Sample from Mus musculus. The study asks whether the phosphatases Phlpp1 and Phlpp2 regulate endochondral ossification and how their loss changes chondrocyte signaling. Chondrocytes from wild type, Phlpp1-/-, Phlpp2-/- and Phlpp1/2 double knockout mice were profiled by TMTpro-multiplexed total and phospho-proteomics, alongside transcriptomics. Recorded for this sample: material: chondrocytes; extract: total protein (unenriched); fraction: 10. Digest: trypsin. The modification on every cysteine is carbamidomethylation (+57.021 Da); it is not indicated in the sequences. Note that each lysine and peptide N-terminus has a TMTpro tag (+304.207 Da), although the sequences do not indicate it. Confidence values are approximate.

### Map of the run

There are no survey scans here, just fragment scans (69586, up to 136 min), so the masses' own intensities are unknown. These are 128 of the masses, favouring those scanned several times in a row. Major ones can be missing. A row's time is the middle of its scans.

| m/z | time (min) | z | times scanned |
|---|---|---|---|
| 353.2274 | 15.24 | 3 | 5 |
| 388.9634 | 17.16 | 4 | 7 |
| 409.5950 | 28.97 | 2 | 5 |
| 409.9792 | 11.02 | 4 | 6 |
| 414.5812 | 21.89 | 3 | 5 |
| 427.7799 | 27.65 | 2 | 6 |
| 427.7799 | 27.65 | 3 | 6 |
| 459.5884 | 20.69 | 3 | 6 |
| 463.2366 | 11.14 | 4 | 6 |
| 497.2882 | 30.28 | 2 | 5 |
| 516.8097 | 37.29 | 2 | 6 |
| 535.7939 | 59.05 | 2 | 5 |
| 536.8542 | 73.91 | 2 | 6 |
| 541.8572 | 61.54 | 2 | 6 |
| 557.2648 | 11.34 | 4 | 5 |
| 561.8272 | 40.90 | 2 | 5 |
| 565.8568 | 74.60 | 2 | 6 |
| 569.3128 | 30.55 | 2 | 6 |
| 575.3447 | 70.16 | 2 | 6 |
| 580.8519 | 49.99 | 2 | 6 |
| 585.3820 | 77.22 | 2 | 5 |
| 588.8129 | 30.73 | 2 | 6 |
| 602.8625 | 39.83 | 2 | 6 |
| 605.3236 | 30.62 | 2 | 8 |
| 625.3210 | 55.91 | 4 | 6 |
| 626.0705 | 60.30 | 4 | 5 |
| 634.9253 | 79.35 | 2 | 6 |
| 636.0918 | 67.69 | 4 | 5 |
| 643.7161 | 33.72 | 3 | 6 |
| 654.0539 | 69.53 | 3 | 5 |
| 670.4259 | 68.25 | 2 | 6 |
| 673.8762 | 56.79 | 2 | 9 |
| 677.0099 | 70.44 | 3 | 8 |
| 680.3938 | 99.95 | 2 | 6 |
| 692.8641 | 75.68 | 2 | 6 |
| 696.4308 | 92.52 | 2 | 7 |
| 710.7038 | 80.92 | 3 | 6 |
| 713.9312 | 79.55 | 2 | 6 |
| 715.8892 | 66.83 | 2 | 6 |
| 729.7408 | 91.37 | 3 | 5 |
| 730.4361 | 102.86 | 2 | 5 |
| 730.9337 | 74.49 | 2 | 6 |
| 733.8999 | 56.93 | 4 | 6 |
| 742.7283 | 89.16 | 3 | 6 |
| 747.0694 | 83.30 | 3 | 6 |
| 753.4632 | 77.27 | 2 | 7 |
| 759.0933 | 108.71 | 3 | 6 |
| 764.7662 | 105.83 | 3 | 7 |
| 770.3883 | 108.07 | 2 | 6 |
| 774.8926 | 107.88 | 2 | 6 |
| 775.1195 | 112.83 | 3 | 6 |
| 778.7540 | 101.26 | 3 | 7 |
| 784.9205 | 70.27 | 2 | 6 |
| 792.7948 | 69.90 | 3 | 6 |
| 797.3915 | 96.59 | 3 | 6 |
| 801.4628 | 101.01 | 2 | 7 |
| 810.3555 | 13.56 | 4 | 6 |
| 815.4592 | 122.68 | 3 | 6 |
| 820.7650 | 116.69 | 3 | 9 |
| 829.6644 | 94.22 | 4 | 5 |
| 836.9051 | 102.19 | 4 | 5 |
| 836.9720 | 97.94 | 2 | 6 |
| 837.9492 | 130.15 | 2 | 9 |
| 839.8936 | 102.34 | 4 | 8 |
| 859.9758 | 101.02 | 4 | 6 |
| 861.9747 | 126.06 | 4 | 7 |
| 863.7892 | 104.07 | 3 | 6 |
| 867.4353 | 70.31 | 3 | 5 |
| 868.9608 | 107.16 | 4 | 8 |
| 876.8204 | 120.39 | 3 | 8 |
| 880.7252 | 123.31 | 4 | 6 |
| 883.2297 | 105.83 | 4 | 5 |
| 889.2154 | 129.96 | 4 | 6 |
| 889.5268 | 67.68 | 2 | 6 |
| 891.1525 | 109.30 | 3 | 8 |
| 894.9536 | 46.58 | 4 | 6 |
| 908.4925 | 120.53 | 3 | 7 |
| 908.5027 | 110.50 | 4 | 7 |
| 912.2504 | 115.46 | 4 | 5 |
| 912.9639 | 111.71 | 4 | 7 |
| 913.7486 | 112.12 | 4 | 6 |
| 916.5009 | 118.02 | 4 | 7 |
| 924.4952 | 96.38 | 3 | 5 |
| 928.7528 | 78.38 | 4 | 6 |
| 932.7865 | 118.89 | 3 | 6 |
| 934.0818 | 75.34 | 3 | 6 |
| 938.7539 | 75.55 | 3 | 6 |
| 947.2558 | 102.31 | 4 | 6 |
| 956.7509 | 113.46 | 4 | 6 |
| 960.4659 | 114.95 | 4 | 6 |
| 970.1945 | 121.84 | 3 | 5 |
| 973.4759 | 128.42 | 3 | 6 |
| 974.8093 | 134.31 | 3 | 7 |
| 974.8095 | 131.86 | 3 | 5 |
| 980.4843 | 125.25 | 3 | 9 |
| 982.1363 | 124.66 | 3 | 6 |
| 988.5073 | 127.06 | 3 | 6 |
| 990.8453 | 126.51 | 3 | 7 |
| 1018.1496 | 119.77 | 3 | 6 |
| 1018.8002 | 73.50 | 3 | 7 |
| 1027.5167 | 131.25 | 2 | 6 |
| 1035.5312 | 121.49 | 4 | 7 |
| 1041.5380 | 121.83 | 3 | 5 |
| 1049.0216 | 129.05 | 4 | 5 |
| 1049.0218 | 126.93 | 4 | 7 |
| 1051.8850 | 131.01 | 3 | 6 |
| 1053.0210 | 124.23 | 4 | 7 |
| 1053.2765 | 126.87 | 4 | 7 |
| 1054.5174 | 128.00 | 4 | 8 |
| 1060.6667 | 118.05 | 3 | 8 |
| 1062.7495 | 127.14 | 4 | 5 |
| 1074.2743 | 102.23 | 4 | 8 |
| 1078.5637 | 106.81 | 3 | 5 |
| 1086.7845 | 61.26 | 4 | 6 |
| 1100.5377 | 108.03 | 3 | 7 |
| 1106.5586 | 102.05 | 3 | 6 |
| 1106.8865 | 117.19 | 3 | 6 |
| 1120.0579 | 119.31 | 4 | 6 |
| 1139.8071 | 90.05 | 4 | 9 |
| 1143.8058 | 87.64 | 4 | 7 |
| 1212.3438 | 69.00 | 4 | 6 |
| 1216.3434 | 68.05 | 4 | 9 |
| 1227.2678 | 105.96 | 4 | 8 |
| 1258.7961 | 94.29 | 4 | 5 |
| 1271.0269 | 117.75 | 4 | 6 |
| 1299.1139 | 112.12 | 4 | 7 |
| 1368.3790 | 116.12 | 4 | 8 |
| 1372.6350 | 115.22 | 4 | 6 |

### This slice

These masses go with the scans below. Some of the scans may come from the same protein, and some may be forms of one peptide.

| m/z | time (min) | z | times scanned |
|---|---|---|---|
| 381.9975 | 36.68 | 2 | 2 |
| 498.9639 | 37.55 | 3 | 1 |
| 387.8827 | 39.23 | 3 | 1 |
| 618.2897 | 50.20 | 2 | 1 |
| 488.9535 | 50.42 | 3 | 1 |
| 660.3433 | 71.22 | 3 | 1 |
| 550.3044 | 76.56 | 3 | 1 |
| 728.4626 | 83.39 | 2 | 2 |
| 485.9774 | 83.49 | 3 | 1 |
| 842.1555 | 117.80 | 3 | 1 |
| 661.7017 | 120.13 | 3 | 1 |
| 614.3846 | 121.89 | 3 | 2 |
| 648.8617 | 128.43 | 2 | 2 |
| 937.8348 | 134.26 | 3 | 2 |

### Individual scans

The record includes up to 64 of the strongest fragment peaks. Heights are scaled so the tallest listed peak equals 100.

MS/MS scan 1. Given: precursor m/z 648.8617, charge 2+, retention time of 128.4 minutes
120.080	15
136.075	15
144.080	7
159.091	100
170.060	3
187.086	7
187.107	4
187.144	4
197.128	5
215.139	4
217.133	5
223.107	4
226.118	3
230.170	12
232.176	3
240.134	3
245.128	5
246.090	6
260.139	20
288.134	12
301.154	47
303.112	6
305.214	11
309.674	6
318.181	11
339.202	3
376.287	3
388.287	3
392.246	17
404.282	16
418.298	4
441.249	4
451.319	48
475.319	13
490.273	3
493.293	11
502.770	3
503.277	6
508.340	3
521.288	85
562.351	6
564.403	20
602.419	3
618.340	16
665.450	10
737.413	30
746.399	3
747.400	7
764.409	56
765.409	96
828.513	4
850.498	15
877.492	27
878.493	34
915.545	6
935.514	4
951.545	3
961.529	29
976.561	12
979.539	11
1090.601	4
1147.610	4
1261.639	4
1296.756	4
Fragment annotation:
318.18	y2
392.25	b1
521.29	b2
618.34	b3
765.41	b4
878.49	b5
979.54	b6
503.28	b2-H2O
747.40	b4-H2O
961.53	b6-H2O
1147.61	b7-H2O
493.29	a2
737.41	a4
850.50	a5
951.55	a6
187.14	internal-LT-CO
197.13	internal-LT-H2O
215.14	internal-LT
217.13	internal-PF-CO
245.13	internal-PF
260.14	internal-TW-CO
288.13	internal-TW
120.08	immonium F
159.09	immonium W
305.21	intact tag
First choice: SEPFLTWL
Assignment confidence: very high, 99%
Other contenders: n/a

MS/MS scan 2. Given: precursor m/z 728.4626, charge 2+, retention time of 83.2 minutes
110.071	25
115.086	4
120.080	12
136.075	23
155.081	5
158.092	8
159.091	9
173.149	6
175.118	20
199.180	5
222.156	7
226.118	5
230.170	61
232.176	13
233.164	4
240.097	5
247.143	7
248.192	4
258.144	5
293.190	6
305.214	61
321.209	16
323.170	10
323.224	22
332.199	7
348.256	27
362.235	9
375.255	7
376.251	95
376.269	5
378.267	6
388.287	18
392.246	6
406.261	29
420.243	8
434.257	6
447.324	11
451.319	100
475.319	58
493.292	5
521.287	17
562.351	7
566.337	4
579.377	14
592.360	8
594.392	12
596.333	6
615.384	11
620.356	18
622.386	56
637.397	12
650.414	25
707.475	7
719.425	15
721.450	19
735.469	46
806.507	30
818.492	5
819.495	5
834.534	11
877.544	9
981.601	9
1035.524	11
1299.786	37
Fragment annotation:
451.32	y1
579.38	y2
650.41	y3
721.45	y4
834.53	y5
981.60	y6
376.25	b1
475.32	b2
622.39	b3
735.47	b4
806.51	b5
877.54	b6
562.35	y2-NH3
348.26	a1
447.32	a2
594.39	a3
707.48	a4
247.14	internal-VF
120.08	immonium F
305.21	intact tag
First choice: AVFLAAQK
Assignment confidence: very high, 99%
Other contenders: n/a

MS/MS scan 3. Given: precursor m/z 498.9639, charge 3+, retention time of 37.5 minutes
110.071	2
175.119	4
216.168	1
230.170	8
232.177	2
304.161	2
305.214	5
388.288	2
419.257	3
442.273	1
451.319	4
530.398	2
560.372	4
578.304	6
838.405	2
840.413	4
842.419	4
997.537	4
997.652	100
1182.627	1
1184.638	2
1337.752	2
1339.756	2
Fragment annotation:
175.12	y1
304.16	y2
305.21	intact tag
First choice: EKVPEER
Assignment confidence: high, 90%
Other contenders: n/a

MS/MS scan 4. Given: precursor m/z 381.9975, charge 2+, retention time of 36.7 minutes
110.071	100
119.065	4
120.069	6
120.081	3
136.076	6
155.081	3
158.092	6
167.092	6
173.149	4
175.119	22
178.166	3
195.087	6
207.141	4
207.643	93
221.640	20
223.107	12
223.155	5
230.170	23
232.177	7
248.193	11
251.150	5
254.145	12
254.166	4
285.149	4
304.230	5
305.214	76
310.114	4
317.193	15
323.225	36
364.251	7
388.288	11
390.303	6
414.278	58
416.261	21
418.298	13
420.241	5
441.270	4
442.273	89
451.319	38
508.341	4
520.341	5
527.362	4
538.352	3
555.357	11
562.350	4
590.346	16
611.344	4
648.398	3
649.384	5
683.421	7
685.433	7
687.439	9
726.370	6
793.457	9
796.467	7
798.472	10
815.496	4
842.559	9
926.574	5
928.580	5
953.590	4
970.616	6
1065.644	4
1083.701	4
Fragment annotation: no ion series assigned
First choice: unknown

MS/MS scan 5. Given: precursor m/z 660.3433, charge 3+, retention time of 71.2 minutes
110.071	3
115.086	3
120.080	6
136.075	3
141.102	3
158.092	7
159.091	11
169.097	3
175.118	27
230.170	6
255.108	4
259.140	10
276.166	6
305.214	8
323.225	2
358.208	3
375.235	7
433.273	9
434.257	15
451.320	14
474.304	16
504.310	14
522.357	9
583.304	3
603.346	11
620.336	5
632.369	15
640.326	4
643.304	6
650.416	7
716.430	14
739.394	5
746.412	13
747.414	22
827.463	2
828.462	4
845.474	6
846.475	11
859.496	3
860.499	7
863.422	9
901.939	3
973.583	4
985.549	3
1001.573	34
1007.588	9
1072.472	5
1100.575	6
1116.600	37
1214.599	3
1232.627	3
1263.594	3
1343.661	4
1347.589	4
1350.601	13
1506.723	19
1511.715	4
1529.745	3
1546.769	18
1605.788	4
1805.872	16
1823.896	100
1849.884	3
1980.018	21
Fragment annotation:
175.12	y1
276.17	y2
375.24	y3
474.30	y4
603.35	y5
716.43	y6
845.47	y7
1001.57	y8
1116.60	y9
434.26	b1
620.34	b2
863.42	b4
1263.59	b7
158.09	y1-NH3
259.14	y2-NH3
358.21	y3-NH3
827.46	y7-H2O
1214.60	y10-NH3
159.09	immonium W
305.21	intact tag
First choice: EWQDDRELEVVTR
Assignment confidence: very high, 99%
Other contenders: n/a
Looks chimeric with: GAAQNIIPASTGAAK/3 at m/z 660.06, with b2 433.27, y1 451.32, b3 504.31, y2 522.36, b4 632.37, y4 650.42, b5 746.41, b6 859.50

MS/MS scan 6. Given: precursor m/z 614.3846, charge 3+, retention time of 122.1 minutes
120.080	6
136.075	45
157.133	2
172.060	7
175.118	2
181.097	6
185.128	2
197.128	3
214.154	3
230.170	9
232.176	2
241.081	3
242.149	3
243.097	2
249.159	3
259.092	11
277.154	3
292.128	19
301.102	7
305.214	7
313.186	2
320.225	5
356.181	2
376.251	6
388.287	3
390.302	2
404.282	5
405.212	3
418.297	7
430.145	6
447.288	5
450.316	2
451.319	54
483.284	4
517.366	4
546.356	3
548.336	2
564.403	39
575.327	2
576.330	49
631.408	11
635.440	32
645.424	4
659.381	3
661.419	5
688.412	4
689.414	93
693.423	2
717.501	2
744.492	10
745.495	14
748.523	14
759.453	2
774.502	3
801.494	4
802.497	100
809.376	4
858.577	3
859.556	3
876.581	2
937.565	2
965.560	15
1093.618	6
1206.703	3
Fragment annotation:
451.32	y1
564.40	y2
635.44	y3
748.52	y4
876.58	y5
376.25	b1
447.29	b2
576.33	b3
689.41	b4
802.50	b5
965.56	b6
1093.62	b7
1206.70	b8
859.56	y5-NH3
548.34	a3
661.42	a4
774.50	a5
937.57	a6
157.13	internal-LA-CO
185.13	internal-LA
214.15	internal-QL-CO
242.15	internal-QL
249.16	internal-LY-CO
277.15	internal-LY
292.13	internal-YQ
313.19	internal-QLA
405.21	internal-LYQ
136.08	immonium Y
305.21	intact tag
First choice: AAEILYQLALK
Assignment confidence: very high, 99%
Other contenders: n/a

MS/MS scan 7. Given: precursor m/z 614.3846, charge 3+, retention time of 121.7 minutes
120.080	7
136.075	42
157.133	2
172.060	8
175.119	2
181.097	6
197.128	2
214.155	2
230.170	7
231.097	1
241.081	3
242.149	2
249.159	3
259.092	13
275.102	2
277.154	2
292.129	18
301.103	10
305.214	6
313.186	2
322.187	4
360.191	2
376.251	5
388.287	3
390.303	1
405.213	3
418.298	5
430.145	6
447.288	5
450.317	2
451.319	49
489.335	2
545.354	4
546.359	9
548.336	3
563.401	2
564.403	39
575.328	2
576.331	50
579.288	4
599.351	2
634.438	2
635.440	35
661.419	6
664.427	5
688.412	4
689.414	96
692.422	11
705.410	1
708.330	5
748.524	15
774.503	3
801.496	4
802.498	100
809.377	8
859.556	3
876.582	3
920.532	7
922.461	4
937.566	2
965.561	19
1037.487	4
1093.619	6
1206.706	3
The same precursor as scan 6 and at about the same time. The peaks in common include that scan's b6, b7, b8, y1, y2, y3, y4 and y5.
Fragment annotation:
451.32	y1
564.40	y2
635.44	y3
748.52	y4
876.58	y5
376.25	b1
447.29	b2
576.33	b3
689.41	b4
802.50	b5
965.56	b6
1093.62	b7
1206.71	b8
859.56	y5-NH3
548.34	a3
661.42	a4
774.50	a5
937.57	a6
214.16	internal-QL-CO
242.15	internal-QL
249.16	internal-LY-CO
277.15	internal-LY
292.13	internal-YQ
313.19	internal-QLA
405.21	internal-LYQ
136.08	immonium Y
305.21	intact tag
First choice: AAEILYQLALK
Assignment confidence: very high, 99%
Other contenders: n/a

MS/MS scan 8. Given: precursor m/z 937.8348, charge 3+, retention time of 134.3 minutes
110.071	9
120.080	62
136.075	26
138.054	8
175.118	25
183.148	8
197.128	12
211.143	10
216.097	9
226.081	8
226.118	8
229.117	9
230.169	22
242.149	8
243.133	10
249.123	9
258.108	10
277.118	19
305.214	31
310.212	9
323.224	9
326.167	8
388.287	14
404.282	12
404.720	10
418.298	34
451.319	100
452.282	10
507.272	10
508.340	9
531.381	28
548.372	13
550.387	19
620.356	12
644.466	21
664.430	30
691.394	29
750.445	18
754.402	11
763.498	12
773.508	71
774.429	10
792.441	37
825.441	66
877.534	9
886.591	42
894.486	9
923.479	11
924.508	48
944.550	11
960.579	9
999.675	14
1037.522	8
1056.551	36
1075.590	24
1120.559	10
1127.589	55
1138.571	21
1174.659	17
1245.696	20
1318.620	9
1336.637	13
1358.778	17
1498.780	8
Fragment annotation:
175.12	y1
944.55	y9
1075.59	y10
1174.66	y11
1245.70	y12
1358.78	y13
507.27	b2
620.36	b3
691.39	b4
792.44	b5
923.48	b6
1037.52	b7
1138.57	b8
774.43	b5-H2O
1120.56	b8-H2O
1336.64	b10-H2O
242.15	internal-VAA
305.21	intact tag
First choice: SDLATMNTSEVLAVMNTLLSVAAR
Assignment confidence: very high, 99%
Other contenders: n/a

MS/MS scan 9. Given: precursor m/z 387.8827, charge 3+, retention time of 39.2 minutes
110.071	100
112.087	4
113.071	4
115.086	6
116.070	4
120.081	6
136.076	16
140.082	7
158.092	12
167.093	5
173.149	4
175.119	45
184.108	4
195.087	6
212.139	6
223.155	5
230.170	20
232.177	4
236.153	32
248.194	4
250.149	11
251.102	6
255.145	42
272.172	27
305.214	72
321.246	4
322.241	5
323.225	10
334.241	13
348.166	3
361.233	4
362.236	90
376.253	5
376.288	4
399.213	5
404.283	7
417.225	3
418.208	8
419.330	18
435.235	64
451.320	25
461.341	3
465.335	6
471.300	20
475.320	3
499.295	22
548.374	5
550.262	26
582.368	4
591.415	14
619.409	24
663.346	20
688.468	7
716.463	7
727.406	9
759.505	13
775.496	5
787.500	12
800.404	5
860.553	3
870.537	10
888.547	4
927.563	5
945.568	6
Fragment annotation:
175.12	y1
272.17	y2
435.24	y3
550.26	y4
663.35	y5
800.40	y6
362.24	b1
499.30	b2
250.15	b2^2+
727.41	b4
158.09	y1-NH3
255.15	y2-NH3
417.23	y3-H2O
418.21	y3-NH3
334.24	a1
471.30	a2
110.07	immonium H
112.09	immonium R-NH3
136.08	immonium Y
305.21	intact tag
First choice: GHLDYPR
Assignment confidence: very high, 99%
Other contenders: n/a

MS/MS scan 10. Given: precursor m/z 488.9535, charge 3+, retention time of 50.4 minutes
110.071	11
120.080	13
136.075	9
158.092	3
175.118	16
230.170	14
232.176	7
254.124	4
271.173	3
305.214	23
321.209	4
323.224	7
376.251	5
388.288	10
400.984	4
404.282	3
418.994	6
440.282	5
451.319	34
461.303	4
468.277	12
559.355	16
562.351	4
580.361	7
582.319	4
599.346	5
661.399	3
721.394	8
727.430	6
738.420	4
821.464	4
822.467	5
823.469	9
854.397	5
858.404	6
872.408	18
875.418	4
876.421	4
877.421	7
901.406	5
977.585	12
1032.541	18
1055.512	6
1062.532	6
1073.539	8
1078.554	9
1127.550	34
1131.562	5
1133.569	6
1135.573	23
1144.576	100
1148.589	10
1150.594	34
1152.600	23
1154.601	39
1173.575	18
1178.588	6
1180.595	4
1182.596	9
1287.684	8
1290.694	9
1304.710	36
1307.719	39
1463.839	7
Fragment annotation:
451.32	y1
580.36	y2
738.42	y4
404.28	b1
271.17	b2^2+
727.43	b3
562.35	y2-H2O
721.39	y4-NH3
110.07	immonium H
305.21	intact tag
First choice: VHWASEK
Assignment confidence: low, 55%
Other contenders: n/a

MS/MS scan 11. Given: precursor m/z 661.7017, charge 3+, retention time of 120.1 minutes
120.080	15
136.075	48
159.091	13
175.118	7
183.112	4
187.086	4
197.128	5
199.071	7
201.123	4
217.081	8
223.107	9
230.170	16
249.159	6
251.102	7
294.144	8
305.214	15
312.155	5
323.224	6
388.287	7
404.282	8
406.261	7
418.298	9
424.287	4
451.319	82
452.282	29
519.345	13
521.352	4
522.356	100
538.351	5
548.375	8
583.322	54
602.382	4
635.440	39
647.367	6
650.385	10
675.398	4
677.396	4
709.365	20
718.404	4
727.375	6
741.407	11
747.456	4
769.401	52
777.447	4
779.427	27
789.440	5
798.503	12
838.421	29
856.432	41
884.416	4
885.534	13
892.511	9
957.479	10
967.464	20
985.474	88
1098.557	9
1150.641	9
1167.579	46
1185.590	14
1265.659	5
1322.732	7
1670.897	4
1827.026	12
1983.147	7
Fragment annotation:
451.32	y1
522.36	y2
635.44	y3
798.50	y4
885.53	y5
452.28	b1
583.32	b2
769.40	b3
856.43	b4
985.47	b5
1098.56	b6
1185.59	b7
838.42	b4-H2O
967.46	b5-H2O
1167.58	b7-H2O
424.29	a1
741.41	a3
957.48	a5
183.11	internal-IS-H2O
199.07	internal-SE-H2O
201.12	internal-IS
217.08	internal-SE
223.11	internal-SY-CO
251.10	internal-SY
120.08	immonium F
136.08	immonium Y
159.09	immonium W
305.21	intact tag
First choice: FMWSEISYLAK
Assignment confidence: very high, 99%
Other contenders: n/a

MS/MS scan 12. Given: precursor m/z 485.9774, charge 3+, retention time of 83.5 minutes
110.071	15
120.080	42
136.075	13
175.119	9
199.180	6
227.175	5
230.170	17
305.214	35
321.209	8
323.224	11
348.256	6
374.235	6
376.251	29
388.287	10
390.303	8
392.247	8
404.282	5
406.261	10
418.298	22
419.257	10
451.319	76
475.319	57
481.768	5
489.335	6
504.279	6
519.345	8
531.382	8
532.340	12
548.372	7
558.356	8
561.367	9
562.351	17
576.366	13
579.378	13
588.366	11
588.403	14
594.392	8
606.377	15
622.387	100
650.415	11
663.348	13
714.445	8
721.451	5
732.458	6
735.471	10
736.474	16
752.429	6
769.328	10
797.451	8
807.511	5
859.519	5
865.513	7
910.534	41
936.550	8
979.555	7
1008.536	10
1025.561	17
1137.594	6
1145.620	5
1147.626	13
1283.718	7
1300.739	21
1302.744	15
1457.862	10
The same neutral mass as scan 2, in a different charge state and at about the same time. The peaks in common include that scan's b1, b2, b3, b4, y1, y2, y3 and y4.
Fragment annotation:
451.32	y1
579.38	y2
650.42	y3
721.45	y4
376.25	b1
475.32	b2
622.39	b3
735.47	b4
561.37	y2-H2O
562.35	y2-NH3
348.26	a1
594.39	a3
120.08	immonium F
305.21	intact tag
First choice: AVFLAAQK
Assignment confidence: very high, 99%
Other contenders: n/a

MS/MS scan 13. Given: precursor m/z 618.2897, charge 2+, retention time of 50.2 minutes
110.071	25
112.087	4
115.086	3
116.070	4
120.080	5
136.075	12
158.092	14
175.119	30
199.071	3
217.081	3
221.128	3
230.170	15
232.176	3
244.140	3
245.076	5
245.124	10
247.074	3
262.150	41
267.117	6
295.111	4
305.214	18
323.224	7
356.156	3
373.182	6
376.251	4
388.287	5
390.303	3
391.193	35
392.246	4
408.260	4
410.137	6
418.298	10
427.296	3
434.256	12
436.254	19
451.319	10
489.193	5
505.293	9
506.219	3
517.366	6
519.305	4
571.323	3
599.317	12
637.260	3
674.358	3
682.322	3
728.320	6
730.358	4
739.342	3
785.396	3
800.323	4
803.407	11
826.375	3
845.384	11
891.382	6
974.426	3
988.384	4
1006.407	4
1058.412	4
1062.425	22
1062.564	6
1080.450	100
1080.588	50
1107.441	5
Fragment annotation:
175.12	y1
262.15	y2
391.19	y3
506.22	y4
637.26	y5
800.32	y6
436.25	b1
599.32	b2
730.36	b3
845.38	b4
974.43	b5
158.09	y1-NH3
244.14	y2-H2O
245.12	y2-NH3
373.18	y3-H2O
489.19	y4-NH3
408.26	a1
571.32	a2
410.14	internal-YMD
112.09	immonium R-NH3
136.08	immonium Y
305.21	intact tag
First choice: MYMDESR
Assignment confidence: very high, 99%
Other contenders: n/a

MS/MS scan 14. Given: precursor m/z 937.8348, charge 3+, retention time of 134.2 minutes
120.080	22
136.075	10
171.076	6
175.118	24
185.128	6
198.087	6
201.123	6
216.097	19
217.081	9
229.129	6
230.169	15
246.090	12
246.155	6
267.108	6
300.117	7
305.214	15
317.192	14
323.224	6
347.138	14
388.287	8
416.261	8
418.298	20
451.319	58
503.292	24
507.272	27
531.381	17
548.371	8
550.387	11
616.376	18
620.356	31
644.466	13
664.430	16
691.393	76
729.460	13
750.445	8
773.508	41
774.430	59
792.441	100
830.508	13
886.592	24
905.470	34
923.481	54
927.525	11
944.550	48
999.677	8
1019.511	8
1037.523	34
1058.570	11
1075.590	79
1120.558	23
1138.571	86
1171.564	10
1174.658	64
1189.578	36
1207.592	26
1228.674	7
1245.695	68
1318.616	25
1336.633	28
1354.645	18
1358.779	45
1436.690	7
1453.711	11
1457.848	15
Same precursor as scan 8 and at about the same time. The peaks in common include that scan's b7, b8, y1, y9, y10, y11, y12 and y13.
Fragment annotation:
175.12	y1
246.16	y2
317.19	y3
416.26	y4
503.29	y5
616.38	y6
729.46	y7
830.51	y8
944.55	y9
1075.59	y10
1174.66	y11
1245.70	y12
1358.78	y13
1457.85	y14
507.27	b2
620.36	b3
691.39	b4
792.44	b5
923.48	b6
1037.52	b7
1138.57	b8
1354.65	b10
1453.71	b11
229.13	y2-NH3
927.53	y9-NH3
1058.57	y10-NH3
1228.67	y12-NH3
774.43	b5-H2O
905.47	b6-H2O
1019.51	b7-H2O
1120.56	b8-H2O
1207.59	b9-H2O
1336.63	b10-H2O
1436.69	b11-NH3
185.13	internal-LA
198.09	internal-NT-H2O
201.12	internal-LS
216.10	internal-NT
217.08	internal-SE
246.09	internal-MN
347.14	internal-TMN
305.21	intact tag
First choice: SDLATMNTSEVLAVMNTLLSVAAR
Assignment confidence: very high, 99%
Other contenders: n/a

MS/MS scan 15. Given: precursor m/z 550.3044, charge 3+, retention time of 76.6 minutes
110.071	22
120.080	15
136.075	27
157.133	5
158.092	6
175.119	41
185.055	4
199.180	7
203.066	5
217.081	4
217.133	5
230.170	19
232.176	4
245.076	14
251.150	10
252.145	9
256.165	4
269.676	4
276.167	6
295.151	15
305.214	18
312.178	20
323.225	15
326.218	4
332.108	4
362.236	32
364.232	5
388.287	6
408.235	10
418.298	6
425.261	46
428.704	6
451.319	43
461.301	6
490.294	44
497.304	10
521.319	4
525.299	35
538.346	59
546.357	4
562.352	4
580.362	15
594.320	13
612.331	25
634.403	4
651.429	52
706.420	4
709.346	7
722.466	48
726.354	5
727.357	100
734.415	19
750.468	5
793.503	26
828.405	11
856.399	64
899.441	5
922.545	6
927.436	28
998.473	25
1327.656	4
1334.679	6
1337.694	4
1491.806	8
Fragment annotation:
175.12	y1
312.18	y2
425.26	y3
538.35	y4
269.68	y4^2+
651.43	y5
326.22	y5^2+
722.47	y6
793.50	y7
922.55	y8
362.24	b1
525.30	b2
612.33	b3
727.36	b4
856.40	b5
927.44	b6
998.47	b7
158.09	y1-NH3
295.15	y2-NH3
408.24	y3-NH3
521.32	y4-NH3
634.40	y5-NH3
594.32	b3-H2O
709.35	b4-H2O
497.30	a2
828.41	a5
899.44	a6
185.06	internal-SD-H2O
203.07	internal-SD
217.08	internal-DE-CO
245.08	internal-DE
251.15	internal-LH
256.17	internal-AAL
332.11	internal-SDE
364.23	internal-ILH
110.07	immonium H
136.08	immonium Y
305.21	intact tag
First choice: GYSDEAALILHR
Assignment confidence: very high, 99%
Other contenders: n/a

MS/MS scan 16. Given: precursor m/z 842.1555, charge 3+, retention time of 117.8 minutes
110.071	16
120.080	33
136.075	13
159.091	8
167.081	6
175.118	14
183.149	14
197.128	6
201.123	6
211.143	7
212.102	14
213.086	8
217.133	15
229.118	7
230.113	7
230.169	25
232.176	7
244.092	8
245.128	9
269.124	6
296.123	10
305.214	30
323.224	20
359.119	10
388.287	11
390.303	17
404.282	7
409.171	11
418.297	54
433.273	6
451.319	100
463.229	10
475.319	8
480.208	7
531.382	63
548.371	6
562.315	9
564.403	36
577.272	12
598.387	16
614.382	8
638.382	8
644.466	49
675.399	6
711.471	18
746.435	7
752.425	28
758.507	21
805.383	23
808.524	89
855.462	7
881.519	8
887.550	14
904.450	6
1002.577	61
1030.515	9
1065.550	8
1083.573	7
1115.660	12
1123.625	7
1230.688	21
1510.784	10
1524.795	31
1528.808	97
Fragment annotation:
451.32	y1
564.40	y2
711.47	y3
808.52	y4
418.30	b1
531.38	b2
644.47	b3
758.51	b4
887.55	b5
1002.58	b6
1115.66	b7
1230.69	b8
390.30	a1
183.15	internal-IP-CO
201.12	internal-DL-CO
211.14	internal-IP
212.10	internal-TQ-H2O
217.13	internal-PF-CO
229.12	internal-DL
230.11	internal-TQ
244.09	internal-NE
245.13	internal-PF
359.12	internal-NED
120.08	immonium F
305.21	intact tag
First choice: LIINEDLDSGTQIPFIK
Assignment confidence: very high, 99%
Other contenders: n/a

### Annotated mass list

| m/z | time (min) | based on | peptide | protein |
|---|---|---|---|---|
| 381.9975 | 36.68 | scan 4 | no label | - |
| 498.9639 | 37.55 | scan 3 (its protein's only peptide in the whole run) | EKVPEER | Cobl (rests on one peptide) |
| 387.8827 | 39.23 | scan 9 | GHLDYPR | Man2a1 |
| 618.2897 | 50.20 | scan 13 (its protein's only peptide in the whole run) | MYMDESR | Arfgef1 (rests on one peptide) |
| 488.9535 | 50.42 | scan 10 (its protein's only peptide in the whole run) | VHWASEK (uncertain) | Ppp1r14d, if the peptide is right (rests on one peptide) |
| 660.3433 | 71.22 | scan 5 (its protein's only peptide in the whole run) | EWQDDRELEVVTR | Plaur (rests on one peptide) |
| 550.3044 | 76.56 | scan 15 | GYSDEAALILHR | Man2a1 |
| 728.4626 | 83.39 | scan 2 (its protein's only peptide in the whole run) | AVFLAAQK | Mrpl11 (rests on one peptide) |
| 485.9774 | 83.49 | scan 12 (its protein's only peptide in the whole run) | AVFLAAQK | Mrpl11 (rests on one peptide) |
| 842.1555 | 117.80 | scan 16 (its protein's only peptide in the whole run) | LIINEDLDSGTQIPFIK | Arb2a (rests on one peptide) |
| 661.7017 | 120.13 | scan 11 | FMWSEISYLAK | Man2a1 |
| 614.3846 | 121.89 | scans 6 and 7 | AAEILYQLALK | Man2a1 |
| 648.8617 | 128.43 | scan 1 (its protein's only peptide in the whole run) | SEPFLTWL | Wwtr1 (rests on one peptide) |
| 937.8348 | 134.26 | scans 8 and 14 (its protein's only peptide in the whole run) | SDLATMNTSEVLAVMNTLLSVAAR | Zzef1 (rests on one peptide) |

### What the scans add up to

- Scans 6, 7, 9, 11 and 15: 4 peptides of Alpha-mannosidase 2 (Man2a1, P27046). These scans cover residues 29-35, 210-220, 526-536 and 1065-1076 of its 1150 residues.